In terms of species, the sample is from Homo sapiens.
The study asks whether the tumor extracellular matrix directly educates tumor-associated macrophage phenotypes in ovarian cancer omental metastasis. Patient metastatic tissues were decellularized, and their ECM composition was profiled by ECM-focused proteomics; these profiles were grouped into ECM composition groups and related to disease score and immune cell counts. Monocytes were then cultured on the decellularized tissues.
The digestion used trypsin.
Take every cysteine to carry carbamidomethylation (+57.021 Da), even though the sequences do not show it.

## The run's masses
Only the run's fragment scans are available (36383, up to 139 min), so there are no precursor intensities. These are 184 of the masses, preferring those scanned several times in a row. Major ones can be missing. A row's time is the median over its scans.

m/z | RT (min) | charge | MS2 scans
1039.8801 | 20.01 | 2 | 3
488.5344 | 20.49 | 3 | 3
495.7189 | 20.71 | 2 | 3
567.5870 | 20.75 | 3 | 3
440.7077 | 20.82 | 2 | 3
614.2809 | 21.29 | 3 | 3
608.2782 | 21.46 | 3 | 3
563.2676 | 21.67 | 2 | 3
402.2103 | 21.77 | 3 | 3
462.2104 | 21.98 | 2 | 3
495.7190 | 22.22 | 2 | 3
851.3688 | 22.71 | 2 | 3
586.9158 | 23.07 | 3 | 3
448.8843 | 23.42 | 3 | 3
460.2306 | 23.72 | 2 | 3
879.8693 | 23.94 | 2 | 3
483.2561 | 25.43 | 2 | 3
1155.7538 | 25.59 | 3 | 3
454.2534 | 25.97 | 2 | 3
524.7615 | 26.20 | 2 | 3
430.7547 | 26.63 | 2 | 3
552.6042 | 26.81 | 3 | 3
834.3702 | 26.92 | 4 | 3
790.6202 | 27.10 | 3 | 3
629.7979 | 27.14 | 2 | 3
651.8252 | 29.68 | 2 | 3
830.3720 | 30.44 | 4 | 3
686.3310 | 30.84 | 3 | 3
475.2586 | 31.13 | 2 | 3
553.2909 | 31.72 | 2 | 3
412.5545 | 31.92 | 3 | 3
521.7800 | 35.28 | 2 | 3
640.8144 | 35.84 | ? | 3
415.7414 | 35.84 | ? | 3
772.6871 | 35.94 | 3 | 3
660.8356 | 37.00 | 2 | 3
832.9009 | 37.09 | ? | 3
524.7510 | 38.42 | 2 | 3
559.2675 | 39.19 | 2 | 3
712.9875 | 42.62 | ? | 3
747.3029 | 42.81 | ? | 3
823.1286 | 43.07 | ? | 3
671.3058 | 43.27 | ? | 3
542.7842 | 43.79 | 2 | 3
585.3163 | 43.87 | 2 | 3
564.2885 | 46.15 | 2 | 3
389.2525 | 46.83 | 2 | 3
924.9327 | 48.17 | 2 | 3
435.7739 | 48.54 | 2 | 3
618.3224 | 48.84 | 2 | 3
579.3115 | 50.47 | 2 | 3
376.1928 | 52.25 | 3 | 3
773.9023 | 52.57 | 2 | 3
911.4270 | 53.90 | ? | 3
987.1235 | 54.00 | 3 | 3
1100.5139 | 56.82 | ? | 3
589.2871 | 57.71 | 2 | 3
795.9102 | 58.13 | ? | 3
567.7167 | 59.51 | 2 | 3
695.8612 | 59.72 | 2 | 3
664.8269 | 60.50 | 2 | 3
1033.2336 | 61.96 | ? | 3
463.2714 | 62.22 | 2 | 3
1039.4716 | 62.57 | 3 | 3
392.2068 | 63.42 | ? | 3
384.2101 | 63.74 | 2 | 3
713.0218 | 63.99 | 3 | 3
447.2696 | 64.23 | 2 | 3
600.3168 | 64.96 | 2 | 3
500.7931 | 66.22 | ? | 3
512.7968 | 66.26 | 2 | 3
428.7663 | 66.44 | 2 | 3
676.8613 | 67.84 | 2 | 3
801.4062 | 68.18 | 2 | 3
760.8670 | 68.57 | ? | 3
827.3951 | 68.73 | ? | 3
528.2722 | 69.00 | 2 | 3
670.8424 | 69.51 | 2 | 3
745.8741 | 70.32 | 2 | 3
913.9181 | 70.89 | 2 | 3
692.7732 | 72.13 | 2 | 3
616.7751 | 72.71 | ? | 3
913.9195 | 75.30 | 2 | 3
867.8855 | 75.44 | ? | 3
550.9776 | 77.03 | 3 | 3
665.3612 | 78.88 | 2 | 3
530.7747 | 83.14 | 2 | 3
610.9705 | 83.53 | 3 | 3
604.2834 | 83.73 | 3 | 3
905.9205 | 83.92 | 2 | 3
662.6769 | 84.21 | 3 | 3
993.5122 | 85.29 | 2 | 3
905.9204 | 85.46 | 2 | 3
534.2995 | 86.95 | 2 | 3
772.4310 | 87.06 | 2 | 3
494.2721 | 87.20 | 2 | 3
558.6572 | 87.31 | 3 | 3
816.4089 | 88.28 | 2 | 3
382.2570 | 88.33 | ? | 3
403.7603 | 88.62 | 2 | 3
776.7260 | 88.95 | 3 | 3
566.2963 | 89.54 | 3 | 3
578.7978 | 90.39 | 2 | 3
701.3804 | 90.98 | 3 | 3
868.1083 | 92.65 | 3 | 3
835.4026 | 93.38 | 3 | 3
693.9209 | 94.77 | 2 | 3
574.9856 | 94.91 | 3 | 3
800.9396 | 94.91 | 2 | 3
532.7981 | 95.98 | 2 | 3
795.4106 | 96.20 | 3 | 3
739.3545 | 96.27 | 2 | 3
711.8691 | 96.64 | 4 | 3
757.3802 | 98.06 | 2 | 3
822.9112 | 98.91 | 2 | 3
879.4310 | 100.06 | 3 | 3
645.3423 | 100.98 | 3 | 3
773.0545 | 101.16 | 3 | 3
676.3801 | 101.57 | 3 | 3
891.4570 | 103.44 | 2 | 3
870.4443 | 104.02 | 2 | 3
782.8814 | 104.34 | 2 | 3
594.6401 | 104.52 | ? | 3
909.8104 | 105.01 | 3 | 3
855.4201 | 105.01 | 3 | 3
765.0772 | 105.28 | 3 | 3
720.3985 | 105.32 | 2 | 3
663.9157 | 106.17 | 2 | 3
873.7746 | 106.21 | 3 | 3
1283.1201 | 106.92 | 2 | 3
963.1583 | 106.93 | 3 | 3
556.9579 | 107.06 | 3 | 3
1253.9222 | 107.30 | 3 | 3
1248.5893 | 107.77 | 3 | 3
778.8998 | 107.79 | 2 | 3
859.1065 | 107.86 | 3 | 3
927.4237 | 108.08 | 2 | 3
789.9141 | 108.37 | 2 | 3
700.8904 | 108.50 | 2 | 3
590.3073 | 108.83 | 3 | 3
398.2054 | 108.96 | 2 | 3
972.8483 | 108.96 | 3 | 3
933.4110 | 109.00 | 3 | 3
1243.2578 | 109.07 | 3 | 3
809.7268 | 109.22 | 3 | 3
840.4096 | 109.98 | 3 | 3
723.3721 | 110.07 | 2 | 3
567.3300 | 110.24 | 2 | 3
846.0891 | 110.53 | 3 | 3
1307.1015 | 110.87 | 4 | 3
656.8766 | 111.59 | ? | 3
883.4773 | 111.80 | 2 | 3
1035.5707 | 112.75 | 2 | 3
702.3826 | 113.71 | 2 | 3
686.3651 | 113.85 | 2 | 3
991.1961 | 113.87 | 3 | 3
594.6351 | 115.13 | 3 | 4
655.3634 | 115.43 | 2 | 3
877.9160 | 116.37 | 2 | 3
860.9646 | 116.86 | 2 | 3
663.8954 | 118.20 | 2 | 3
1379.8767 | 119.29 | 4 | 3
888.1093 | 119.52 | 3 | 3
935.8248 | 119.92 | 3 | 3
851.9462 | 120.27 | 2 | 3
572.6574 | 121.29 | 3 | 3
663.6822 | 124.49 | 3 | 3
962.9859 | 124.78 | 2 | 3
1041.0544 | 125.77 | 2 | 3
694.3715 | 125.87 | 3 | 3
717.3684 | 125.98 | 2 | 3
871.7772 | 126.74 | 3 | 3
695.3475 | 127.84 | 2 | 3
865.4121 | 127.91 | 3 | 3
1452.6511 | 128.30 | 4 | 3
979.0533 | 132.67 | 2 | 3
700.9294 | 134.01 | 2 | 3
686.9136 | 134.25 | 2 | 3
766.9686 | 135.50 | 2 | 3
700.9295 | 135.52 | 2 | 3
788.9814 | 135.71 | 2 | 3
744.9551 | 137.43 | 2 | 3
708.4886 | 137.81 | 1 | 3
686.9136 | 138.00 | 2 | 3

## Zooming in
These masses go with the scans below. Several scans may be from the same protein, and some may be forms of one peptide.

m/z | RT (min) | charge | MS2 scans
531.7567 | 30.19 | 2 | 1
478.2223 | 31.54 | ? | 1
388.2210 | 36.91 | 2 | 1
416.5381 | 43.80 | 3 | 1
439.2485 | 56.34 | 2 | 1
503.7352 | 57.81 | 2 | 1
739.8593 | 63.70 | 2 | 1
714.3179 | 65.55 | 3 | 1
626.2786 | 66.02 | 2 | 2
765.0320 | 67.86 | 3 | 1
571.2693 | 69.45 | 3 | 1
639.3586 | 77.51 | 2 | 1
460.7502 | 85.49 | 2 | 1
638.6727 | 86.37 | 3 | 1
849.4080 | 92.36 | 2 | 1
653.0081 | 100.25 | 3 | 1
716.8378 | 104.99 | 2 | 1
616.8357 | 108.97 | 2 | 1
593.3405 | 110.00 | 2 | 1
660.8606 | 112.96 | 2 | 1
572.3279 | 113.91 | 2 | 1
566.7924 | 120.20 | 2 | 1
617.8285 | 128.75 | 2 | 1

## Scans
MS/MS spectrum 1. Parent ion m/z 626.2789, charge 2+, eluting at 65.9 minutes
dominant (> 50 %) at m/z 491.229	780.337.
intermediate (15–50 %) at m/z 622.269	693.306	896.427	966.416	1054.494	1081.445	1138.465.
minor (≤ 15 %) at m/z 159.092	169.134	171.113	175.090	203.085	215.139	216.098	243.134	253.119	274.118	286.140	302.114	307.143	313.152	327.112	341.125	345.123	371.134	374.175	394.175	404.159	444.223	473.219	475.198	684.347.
ID: LGN[Deamidated]WSAMPSCK
Reliability: very strong
Close rivals: none in contention
Source protein: Beta-2-glycoprotein 1 (APOH, P02749)
Marked peaks: 491.229 [y4], 780.337 [y7], 1138.465 [y10], 966.416 [y8], 693.306 [y6], 622.269 [y5], 1081.445 [y9], 473.219 [y4-H2O], 307.143 [y2], 286.140 [b3], 394.175 [y3], 159.092 [W immonium], 475.198 [y8-NH3(2+)], 274.118 [internal WS], 327.112 [internal PSC-H2O], 345.123 [internal PSC], 203.085 [internal AM], 302.114 [internal N[Deamidated]W], 171.113 [b2], 175.090 [internal AM-CO]

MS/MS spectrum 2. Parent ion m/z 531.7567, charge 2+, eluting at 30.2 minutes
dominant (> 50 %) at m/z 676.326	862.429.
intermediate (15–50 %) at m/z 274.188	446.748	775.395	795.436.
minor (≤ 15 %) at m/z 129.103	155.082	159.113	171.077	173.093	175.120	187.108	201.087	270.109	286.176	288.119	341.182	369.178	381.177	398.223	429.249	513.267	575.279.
ID: AESVTEGDVR
Reliability: very strong
Close rivals: none in contention
Source protein: Dihydrolipoyllysine-residue succinyltransferase component of 2-oxoglutarate dehydrogenase complex, mitochondrial (DLST, P36957)
Marked peaks: 862.429 [y8], 676.326 [y6], 775.395 [y7], 274.188 [y2], 575.279 [y5], 201.087 [b2], 270.109 [b3-H2O], 173.093 [a2], 288.119 [b3], 175.120 [y1], 159.113 [internal SV-CO], 369.178 [b4-H2O], 187.108 [internal SV]

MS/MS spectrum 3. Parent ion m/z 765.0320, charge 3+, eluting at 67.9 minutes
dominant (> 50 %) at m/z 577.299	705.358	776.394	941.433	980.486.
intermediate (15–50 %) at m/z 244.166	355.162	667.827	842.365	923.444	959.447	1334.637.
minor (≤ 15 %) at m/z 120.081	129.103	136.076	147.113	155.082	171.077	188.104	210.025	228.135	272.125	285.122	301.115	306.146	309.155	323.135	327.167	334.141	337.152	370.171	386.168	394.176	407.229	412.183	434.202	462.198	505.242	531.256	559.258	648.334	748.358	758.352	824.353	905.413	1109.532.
ID: GVDGQTGSGTVPGAEGFAGAP[Oxidation]GYPK
Reliability: moderate
Close rivals: none in contention
Source protein: EMILIN-2 (EMILIN2, Q9BXX0), if the peptide is right
Marked peaks: 705.358 [y7], 776.394 [y8], 577.299 [y5], 980.486 [y10], 941.433 [b11-H2O], 1334.637 [y14], 667.827 [y14(2+)], 959.447 [b11], 244.166 [y2], 842.365 [b10-H2O], 355.162 [internal PGAE], 1109.532 [y11], 648.334 [y6], 412.183 [internal PGAEG], 334.141 [internal EGF], 120.081 [F immonium], 407.229 [y3], 155.082 [internal PG], 129.103 [a2], 301.115 [internal DGQ], 272.125 [b3], 171.077 [internal P[Oxidation]G], 147.113 [y1], 136.076 [Y immonium]

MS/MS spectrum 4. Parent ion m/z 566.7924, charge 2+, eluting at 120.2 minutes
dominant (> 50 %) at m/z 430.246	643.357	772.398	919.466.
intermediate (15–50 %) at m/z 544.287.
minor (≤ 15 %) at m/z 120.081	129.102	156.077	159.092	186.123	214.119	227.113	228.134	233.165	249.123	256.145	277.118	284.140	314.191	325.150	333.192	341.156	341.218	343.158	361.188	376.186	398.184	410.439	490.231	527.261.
ID: [Carbamyl]-GLFEVNPWK
Reliability: strong
Close rivals: none in contention
Source protein: Adipocyte plasma membrane-associated protein (APMAP, Q9HDC9)
Marked peaks: 772.398 [y6], 919.466 [y7], 430.246 [y3], 643.357 [y5], 544.287 [y4], 214.119 [b2], 284.140 [internal PW], 120.081 [F immonium], 277.118 [internal FE], 333.192 [y2], 527.261 [y4-NH3], 490.231 [b4], 361.188 [b3], 249.123 [internal FE-CO], 256.145 [internal PW-CO], 398.184 [internal NPW], 376.186 [internal FEV], 186.123 [a2], 129.102 [y1-H2O], 159.092 [W immonium]

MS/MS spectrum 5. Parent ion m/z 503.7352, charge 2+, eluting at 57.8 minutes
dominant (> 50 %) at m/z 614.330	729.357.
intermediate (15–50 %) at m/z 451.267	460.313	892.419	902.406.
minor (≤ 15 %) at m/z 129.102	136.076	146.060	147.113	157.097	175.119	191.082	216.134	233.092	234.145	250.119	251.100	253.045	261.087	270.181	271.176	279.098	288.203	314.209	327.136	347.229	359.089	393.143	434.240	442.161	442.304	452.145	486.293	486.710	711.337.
ID: NYDYYIR
Reliability: very strong
Close rivals: none in contention
Source protein: Dermatopontin (DPT, Q07507)
Marked peaks: 729.357 [y5], 614.330 [y4], 892.419 [y6], 451.267 [y3], 250.119 [a2], 136.076 [Y immonium], 175.119 [y1], 442.161 [internal YDY], 288.203 [y2], 434.240 [y3-NH3], 261.087 [b2-NH3], 271.176 [y2-NH3], 279.098 [internal YD], 393.143 [b3], 251.100 [internal YD-CO], 327.136 [internal YY]

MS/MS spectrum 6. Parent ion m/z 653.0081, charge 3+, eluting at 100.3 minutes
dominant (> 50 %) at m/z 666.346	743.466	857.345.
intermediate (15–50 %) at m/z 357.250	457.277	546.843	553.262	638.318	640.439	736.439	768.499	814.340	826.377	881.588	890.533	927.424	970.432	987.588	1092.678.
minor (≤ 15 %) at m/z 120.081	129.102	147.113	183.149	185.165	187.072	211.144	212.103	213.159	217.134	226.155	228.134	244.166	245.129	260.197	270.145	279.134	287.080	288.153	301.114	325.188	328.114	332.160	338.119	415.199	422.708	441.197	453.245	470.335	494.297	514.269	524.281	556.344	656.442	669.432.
ID: [Carbamyl]-TCPKPDDLPFSTVVPLK
Reliability: strong
Close rivals: none in contention
Source protein: Beta-2-glycoprotein 1 (APOH, P02749)
Marked peaks: 857.345 [b7], 666.346 [internal PKPDDL], 743.466 [y7], 357.250 [y3], 987.588 [y9], 890.533 [y8], 970.432 [b8], 553.262 [internal PKPDD], 494.297 [y9(2+)], 441.197 [internal PDDL], 147.113 [y1], 332.160 [internal PFS], 129.102 [y1-H2O], 328.114 [internal PDD], 260.197 [y2], 120.081 [F immonium], 287.080 [b2-H2O]

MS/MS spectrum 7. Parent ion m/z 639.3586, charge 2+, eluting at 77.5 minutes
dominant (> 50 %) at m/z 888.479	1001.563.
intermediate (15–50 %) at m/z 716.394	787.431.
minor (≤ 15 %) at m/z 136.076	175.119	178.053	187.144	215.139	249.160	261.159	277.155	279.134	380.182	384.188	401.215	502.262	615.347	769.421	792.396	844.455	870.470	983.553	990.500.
ID: YLITATLTPER
Reliability: very strong
Close rivals: none in contention
Source protein: EMILIN-2 (EMILIN2, Q9BXX0)
Marked peaks: 888.479 [y8], 1001.563 [y9], 787.431 [y7], 716.394 [y6], 249.160 [a2], 277.155 [b2], 870.470 [y8-H2O], 615.347 [y5], 502.262 [y4], 983.553 [y9-H2O], 401.215 [y3], 384.188 [y3-NH3], 769.421 [y7-H2O], 215.139 [internal IT], 136.076 [Y immonium], 187.144 [internal IT-CO], 175.119 [y1]

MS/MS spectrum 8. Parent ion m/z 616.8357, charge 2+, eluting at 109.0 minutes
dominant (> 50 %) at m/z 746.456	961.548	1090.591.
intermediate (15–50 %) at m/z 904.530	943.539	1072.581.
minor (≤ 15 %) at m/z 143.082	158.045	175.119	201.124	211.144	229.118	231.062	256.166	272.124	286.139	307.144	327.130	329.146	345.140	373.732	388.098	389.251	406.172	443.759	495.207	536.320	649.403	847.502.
ID: [Carbamyl]-VEGGTPLFTLR
Reliability: strong
Close rivals: none in contention
Source protein: Dihydrolipoyllysine-residue succinyltransferase component of 2-oxoglutarate dehydrogenase complex, mitochondrial (DLST, P36957)
Marked peaks: 961.548 [y9], 746.456 [y6], 1090.591 [y10], 1072.581 [y10-H2O], 943.539 [y9-H2O], 904.530 [y8], 847.502 [y7], 536.320 [y4], 649.403 [y5], 143.082 [b1], 389.251 [y3], 373.732 [y6(2+)], 272.124 [b2], 345.140 [internal EGGT], 443.759 [y8-H2O(2+)], 329.146 [b3], 175.119 [y1], 211.144 [internal PL]

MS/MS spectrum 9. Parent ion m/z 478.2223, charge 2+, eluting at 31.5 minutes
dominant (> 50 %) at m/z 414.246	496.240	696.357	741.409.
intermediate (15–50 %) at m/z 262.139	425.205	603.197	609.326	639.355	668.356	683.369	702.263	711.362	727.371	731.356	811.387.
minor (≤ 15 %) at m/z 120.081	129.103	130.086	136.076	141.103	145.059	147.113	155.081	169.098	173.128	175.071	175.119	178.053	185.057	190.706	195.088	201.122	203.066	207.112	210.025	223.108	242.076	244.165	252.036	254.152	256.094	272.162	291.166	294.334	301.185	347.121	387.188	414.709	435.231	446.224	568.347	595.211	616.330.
ID: GSDSIAYDK
Reliability: very strong
Close rivals: none in contention
Source protein: Alpha-adducin (ADD1, P35611)
Marked peaks: 496.240 [y4], 696.357 [y6], 425.205 [y3], 811.387 [y7], 262.139 [y2], 609.326 [y5], 129.103 [y1-H2O], 147.113 [y1], 130.086 [y1-NH3], 387.188 [internal DSIA], 242.076 [b3-H2O], 136.076 [Y immonium], 145.059 [b2], 347.121 [b4], 272.162 [internal SIA], 254.152 [internal SIA-H2O]

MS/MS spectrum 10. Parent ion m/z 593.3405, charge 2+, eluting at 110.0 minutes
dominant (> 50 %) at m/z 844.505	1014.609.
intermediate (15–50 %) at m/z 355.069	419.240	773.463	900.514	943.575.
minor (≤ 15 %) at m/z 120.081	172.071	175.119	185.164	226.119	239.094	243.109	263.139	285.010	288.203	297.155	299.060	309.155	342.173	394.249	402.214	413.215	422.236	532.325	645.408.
ID: [Carbamyl]-QAVAQILPFR
Reliability: strong
Close rivals: none in contention
Source protein: GDH/6PGL endoplasmic bifunctional protein (H6PD, O95479)
Marked peaks: 844.505 [y7], 1014.609 [y9], 943.575 [y8], 773.463 [y6], 419.240 [y3], 532.325 [y4], 645.408 [y5], 243.109 [b2], 342.173 [b3], 402.214 [y3-NH3], 413.215 [b4], 172.071 [b1], 175.119 [y1], 120.081 [F immonium]

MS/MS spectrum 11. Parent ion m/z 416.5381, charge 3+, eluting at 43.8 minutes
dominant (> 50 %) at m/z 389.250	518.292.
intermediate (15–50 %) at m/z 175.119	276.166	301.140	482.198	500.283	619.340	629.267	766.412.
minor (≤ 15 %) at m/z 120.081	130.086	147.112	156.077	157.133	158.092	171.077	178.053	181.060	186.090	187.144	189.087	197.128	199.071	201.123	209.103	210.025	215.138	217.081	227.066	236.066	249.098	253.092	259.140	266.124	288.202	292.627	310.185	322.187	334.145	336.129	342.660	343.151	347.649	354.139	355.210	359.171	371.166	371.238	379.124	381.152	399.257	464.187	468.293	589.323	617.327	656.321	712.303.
ID: TDHQFTELTR
Reliability: very strong
Close rivals: none in contention
Source protein: Citrate synthase, mitochondrial (CS, O75390)
Marked peaks: 518.292 [y4], 389.250 [y3], 619.340 [y5], 500.283 [y4-H2O], 482.198 [b4], 276.166 [y2], 629.267 [b5], 766.412 [y6], 175.119 [y1], 354.139 [b3], 712.303 [b6-H2O], 464.187 [b4-H2O], 120.081 [F immonium], 381.152 [internal DHQ], 266.124 [internal HQ], 259.140 [y2-NH3], 253.092 [internal DH], 336.129 [b3-H2O], 215.138 [internal LT], 197.128 [internal LT-H2O], 158.092 [y1-NH3], 187.144 [internal LT-CO], 371.238 [y3-H2O], 217.081 [b2], 189.087 [a2], 199.071 [b2-H2O]

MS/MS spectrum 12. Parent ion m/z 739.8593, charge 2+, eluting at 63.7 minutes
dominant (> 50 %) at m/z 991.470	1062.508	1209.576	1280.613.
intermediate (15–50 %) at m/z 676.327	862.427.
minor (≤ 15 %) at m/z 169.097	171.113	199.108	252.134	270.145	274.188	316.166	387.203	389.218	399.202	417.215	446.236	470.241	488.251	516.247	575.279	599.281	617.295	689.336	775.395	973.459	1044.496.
Compared with scan 2, this peptide measures about 416.21 Da heavier. The peaks in common include that scan's y2, y5, y6, y7 and y8. Moved by the same mass: scan 2's b2 to 617.295 (b6 here).
ID: TPAFAESVTEGDVR
Reliability: very strong
Close rivals: none in contention
Source protein: Dihydrolipoyllysine-residue succinyltransferase component of 2-oxoglutarate dehydrogenase complex, mitochondrial (DLST, P36957)
Marked peaks: 1062.508 [y10], 1209.576 [y11], 1280.613 [y12], 991.470 [y9], 862.427 [y8], 676.327 [y6], 274.188 [y2], 775.395 [y7], 973.459 [y9-H2O], 270.145 [b3], 1044.496 [y10-H2O], 389.218 [y3], 446.236 [y4], 417.215 [b4], 689.336 [y13(2+)], 199.108 [b2], 316.166 [internal PAF], 470.241 [b5-H2O], 488.251 [b5], 516.247 [internal PAFAE], 575.279 [y5], 617.295 [b6], 387.203 [internal PAFA], 252.134 [b3-H2O], 599.281 [b6-H2O], 171.113 [a2], 399.202 [b4-H2O], 169.097 [internal PA]

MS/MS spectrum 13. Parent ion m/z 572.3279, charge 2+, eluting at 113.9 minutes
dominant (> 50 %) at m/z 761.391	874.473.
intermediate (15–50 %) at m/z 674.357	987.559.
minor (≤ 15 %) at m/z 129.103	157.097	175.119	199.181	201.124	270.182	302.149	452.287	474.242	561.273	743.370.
ID: [Carbamyl]-LLISLSQGNR
Reliability: strong
Close rivals: none in contention
Source protein: Annexin A11 (ANXA11, P50995)
Marked peaks: 761.391 [y7], 874.473 [y8], 674.357 [y6], 987.559 [y9], 561.273 [y5], 270.182 [b2], 157.097 [b1], 129.103 [a1], 474.242 [y4], 452.287 [b4-H2O], 201.124 [internal IS], 175.119 [y1]

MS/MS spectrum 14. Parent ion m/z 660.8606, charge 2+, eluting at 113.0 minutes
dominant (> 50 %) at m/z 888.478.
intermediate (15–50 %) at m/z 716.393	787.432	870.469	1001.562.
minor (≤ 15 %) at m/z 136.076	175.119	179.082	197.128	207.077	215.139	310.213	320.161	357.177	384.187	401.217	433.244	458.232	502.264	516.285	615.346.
Compared with scan 7, the neutral mass is about 43.00 Da heavier. Recurring here: that scan's y1, y3, y4, y5, y6, y7, y8 and y9. Moved by the same mass: scan 7's b2 to 320.161.
ID: [Carbamyl]-YLITATLTPER
Reliability: strong
Close rivals: none in contention
Source protein: EMILIN-2 (EMILIN2, Q9BXX0)
Marked peaks: 888.478 [y8], 1001.562 [y9], 787.432 [y7], 716.393 [y6], 870.469 [y8-H2O], 320.161 [b2], 615.346 [y5], 207.077 [b1], 502.264 [y4], 401.217 [y3], 433.244 [b3], 179.082 [a1], 384.187 [y3-NH3], 516.285 [b4-H2O], 136.076 [Y immonium], 175.119 [y1], 215.139 [internal IT], 197.128 [internal IT-H2O]

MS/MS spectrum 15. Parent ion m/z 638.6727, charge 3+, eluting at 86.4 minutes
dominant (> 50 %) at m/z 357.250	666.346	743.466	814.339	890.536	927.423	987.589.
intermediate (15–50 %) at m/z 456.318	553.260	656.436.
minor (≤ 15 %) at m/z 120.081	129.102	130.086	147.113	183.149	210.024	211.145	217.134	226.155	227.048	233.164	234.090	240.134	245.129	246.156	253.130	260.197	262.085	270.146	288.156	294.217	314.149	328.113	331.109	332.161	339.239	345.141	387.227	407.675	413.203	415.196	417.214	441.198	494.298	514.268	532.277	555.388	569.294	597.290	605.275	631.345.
Against scan 6, the neutral mass is about 43.01 Da lighter. The peaks in common include scan 6's y1, y2, y3, y7, y8, y9 and y9(2+). Shifted by that mass: that scan's b7 to 814.339, b8 to 927.423.
ID: TCPKPDDLPFSTVVPLK
Reliability: very strong
Close rivals: none in contention
Source protein: Beta-2-glycoprotein 1 (APOH, P02749)
Marked peaks: 666.346 [internal PKPDDL], 927.423 [b8], 743.466 [y7], 987.589 [y9], 890.536 [y8], 814.339 [b7], 357.250 [y3], 553.260 [internal PKPDD], 656.436 [y6], 456.318 [y4], 494.298 [y9(2+)], 262.085 [b2], 631.345 [internal PFSTVV], 217.134 [internal PF-CO], 532.277 [internal PFSTV], 226.155 [internal PK], 441.198 [internal PDDL], 328.113 [internal PDD], 555.388 [y5], 245.129 [internal PF], 332.161 [internal PFS], 147.113 [y1], 129.102 [y1-H2O], 270.146 [internal STV-H2O], 234.090 [a2], 211.145 [internal LP], 260.197 [y2], 339.239 [y3-H2O], 288.156 [internal STV], 407.675 [b7(2+)], 183.149 [internal LP-CO], 120.081 [F immonium], 314.149 [internal PFS-H2O], 130.086 [y1-NH3]

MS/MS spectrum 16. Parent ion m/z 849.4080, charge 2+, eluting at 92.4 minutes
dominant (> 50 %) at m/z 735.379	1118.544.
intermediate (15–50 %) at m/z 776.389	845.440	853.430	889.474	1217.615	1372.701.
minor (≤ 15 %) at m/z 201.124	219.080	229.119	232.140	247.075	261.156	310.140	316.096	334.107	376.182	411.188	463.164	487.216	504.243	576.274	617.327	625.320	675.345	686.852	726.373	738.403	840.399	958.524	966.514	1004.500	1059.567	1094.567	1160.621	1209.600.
ID: N[Deamidated]MSFVNDLTVTQDGR
Reliability: strong
Close rivals: none in contention
Source protein: Adipocyte plasma membrane-associated protein (APMAP, Q9HDC9)
Marked peaks: 1118.544 [y10], 1217.615 [y11], 776.389 [y7], 889.474 [y8], 1004.500 [y9], 576.274 [y5], 675.345 [y6], 316.096 [b3-H2O], 463.164 [b4-H2O], 232.140 [y2], 334.107 [b3], 247.075 [b2], 219.080 [a2]

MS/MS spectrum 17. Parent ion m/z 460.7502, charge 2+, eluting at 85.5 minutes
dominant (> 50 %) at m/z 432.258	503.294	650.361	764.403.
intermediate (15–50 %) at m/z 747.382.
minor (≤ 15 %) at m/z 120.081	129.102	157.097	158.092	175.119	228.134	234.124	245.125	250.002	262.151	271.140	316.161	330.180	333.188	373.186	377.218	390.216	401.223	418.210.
ID: [Carbamyl]-LNFAVASR
Reliability: strong
Close rivals: none in contention
Source protein: Protein disulfide-isomerase A3 (PDIA3, P30101)
Marked peaks: 764.403 [y7], 650.361 [y6], 503.294 [y5], 432.258 [y4], 747.382 [y7-NH3], 271.140 [b2], 333.188 [y3], 129.102 [a1], 157.097 [b1], 418.210 [b3], 175.119 [y1], 316.161 [y3-NH3], 120.081 [F immonium], 245.125 [y2-NH3], 262.151 [y2], 390.216 [a3], 158.092 [y1-NH3]

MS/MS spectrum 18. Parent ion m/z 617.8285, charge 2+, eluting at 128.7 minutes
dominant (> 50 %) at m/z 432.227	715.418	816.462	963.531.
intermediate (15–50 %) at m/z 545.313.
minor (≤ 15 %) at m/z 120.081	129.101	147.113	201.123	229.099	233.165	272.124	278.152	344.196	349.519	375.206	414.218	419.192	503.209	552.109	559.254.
ID: [Carbamyl]-DIFTGLIGPMK
Reliability: strong
Close rivals: none in contention
Source protein: Ceruloplasmin (CP, P00450)
Marked peaks: 816.462 [y8], 715.418 [y7], 963.531 [y9], 432.227 [y4], 545.313 [y5], 272.124 [b2], 375.206 [y3], 559.254 [b5-H2O], 419.192 [b3], 120.081 [F immonium], 414.218 [y4-H2O], 278.152 [y2], 147.113 [y1], 129.101 [y1-H2O], 229.099 [internal PM]

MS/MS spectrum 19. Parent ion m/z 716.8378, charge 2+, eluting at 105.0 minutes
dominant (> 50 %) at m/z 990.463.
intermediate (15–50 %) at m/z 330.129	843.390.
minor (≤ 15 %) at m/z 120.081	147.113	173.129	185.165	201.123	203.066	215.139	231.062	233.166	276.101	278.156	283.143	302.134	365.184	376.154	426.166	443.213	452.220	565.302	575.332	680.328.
ID: DDVLFYN[Deamidated]ISSMK
Reliability: very strong
Close rivals: none in contention
Source protein: Platelet endothelial cell adhesion molecule (PECAM1, P16284)
Marked peaks: 990.463 [y8], 843.390 [y7], 330.129 [b3], 452.220 [y4], 565.302 [y5], 680.328 [y6], 231.062 [b2], 426.166 [internal FYN[Deamidated]], 302.134 [a3], 365.184 [y3], 443.213 [b4], 120.081 [F immonium], 147.113 [y1], 173.129 [internal IS-CO], 278.156 [y2], 201.123 [internal IS], 203.066 [a2]

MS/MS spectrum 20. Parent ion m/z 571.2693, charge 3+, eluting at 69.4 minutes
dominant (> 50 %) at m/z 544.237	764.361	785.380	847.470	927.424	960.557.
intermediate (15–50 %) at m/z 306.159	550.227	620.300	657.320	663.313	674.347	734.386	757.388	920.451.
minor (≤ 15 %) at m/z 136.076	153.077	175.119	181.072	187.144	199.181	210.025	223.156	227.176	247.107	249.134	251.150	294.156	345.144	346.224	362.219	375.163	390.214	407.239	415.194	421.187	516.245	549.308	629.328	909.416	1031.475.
ID: REEELQYTLEDMR
Reliability: very strong
Close rivals: none in contention
Source protein: Multimerin-2 (MMRN2, Q9H8L6)
Marked peaks: 785.380 [b6], 544.237 [b4], 927.424 [y7], 764.361 [y6], 657.320 [b5], 663.313 [y5], 306.159 [y2], 550.227 [y4], 757.388 [a6], 1031.475 [b8-H2O], 909.416 [y7-H2O], 629.328 [a5], 136.076 [Y immonium], 516.245 [b8-H2O(2+)], 421.187 [y3], 415.194 [b3], 175.119 [y1]

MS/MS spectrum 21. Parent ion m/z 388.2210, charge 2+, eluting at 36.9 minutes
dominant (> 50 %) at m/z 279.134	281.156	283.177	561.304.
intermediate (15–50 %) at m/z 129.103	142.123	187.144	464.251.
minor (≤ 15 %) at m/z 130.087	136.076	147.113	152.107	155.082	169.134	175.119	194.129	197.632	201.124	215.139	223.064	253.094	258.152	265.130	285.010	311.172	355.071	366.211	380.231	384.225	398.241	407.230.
ID: ITPGKPY
Reliability: strong
Close rivals: none in contention
Source protein: Complement C4-A (C4A, P0C0L4) (or a close relative)
Marked peaks: 561.304 [y5], 281.156 [y5(2+)], 279.134 [y2], 283.177 [internal PGK], 464.251 [y4], 187.144 [a2], 215.139 [b2], 407.230 [y3], 380.231 [internal PGKP], 384.225 [internal TPGK], 136.076 [Y immonium], 155.082 [internal PG]

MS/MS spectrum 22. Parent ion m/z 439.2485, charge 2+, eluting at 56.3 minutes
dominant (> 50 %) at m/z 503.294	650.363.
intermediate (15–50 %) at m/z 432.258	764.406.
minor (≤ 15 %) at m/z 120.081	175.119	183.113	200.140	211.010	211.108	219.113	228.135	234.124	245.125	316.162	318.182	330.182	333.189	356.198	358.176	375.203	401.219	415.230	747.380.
Against scan 17, this peptide measures about 43.00 Da lighter. The peaks in common include that scan's y1, y3, y4, y5, y6 and y7. Shifted by that mass: that scan's b2 to 228.135, b3 to 375.203.
ID: LNFAVASR
Reliability: very strong
Close rivals: none in contention
Source protein: Protein disulfide-isomerase A3 (PDIA3, P30101)
Marked peaks: 650.363 [y6], 503.294 [y5], 764.406 [y7], 432.258 [y4], 747.380 [y7-NH3], 333.189 [y3], 228.135 [b2], 211.108 [b2-NH3], 316.162 [y3-NH3], 375.203 [b3], 175.119 [y1], 245.125 [y2-NH3], 219.113 [internal FA], 415.230 [y4-NH3], 358.176 [b3-NH3], 318.182 [internal FAV], 120.081 [F immonium], 200.140 [a2]

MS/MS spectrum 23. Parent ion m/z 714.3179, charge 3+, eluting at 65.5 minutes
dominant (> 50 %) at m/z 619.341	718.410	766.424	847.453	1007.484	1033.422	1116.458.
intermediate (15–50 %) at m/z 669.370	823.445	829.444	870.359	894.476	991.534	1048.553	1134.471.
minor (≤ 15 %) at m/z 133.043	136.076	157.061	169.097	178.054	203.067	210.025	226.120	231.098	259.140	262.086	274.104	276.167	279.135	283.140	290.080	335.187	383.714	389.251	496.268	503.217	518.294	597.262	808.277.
ID: SDAVSHTGN[Deamidated]YTCEVTELTR
Reliability: strong
Close rivals: none in contention
Source protein: Leukocyte surface antigen CD47 (CD47, Q08722)
Marked peaks: 619.341 [y5], 1007.484 [y8], 847.453 [y7], 718.410 [y6], 1116.458 [b11-H2O], 1033.422 [b10], 870.359 [b9], 1134.471 [b11], 829.444 [y7-H2O], 518.294 [y4], 389.251 [y3], 274.104 [b3], 597.262 [b6], 203.067 [b2], 276.167 [y2], 290.080 [internal CE], 136.076 [Y immonium], 262.086 [internal TC], 133.043 [C(cam) immonium], 259.140 [y2-NH3], 231.098 [internal TE]

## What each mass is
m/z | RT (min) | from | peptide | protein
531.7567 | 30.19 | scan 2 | AESVTEGDVR | DLST
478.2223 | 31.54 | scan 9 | GSDSIAYDK | ADD1
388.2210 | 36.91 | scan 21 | ITPGKPY | C4A (or a close relative)
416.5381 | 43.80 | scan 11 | TDHQFTELTR | CS
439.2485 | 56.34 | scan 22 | LNFAVASR | PDIA3
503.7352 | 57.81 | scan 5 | NYDYYIR | DPT
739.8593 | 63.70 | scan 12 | TPAFAESVTEGDVR | DLST
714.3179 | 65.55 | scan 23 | SDAVSHTGN[Deamidated]YTCEVTELTR | CD47
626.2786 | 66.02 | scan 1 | LGN[Deamidated]WSAMPSCK | APOH
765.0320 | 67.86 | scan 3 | GVDGQTGSGTVPGAEGFAGAP[Oxidation]GYPK (uncertain) | EMILIN2, if the peptide is right
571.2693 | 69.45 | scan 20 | REEELQYTLEDMR | MMRN2
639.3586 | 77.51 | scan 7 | YLITATLTPER | EMILIN2
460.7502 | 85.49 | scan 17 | [Carbamyl]-LNFAVASR | PDIA3
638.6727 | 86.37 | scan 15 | TCPKPDDLPFSTVVPLK | APOH
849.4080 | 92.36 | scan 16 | N[Deamidated]MSFVNDLTVTQDGR | APMAP
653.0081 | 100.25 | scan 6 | [Carbamyl]-TCPKPDDLPFSTVVPLK | APOH
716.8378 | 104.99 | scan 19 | DDVLFYN[Deamidated]ISSMK | PECAM1
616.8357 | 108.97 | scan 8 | [Carbamyl]-VEGGTPLFTLR | DLST
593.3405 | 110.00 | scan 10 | [Carbamyl]-QAVAQILPFR | H6PD
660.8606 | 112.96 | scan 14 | [Carbamyl]-YLITATLTPER | EMILIN2
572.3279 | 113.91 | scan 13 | [Carbamyl]-LLISLSQGNR | ANXA11
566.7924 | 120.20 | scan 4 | [Carbamyl]-GLFEVNPWK | APMAP
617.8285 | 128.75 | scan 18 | [Carbamyl]-DIFTGLIGPMK | CP

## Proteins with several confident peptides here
- Scans 1, 6 and 15: 2 peptides of Beta-2-glycoprotein 1 (APOH, P02749). These scans cover residues 22-38 and 251-261 of its 345 residues.
- Scans 2, 8 and 12: 3 peptides of Dihydrolipoyllysine-residue succinyltransferase component of 2-oxoglutarate dehydrogenase complex, mitochondrial (DLST, P36957). These scans cover residues 75-88 and 134-144 of its 453 residues.
- Scans 4 and 16: 2 peptides of Adipocyte plasma membrane-associated protein (APMAP, Q9HDC9). These scans cover residues 171-179 and 196-210 of its 416 residues.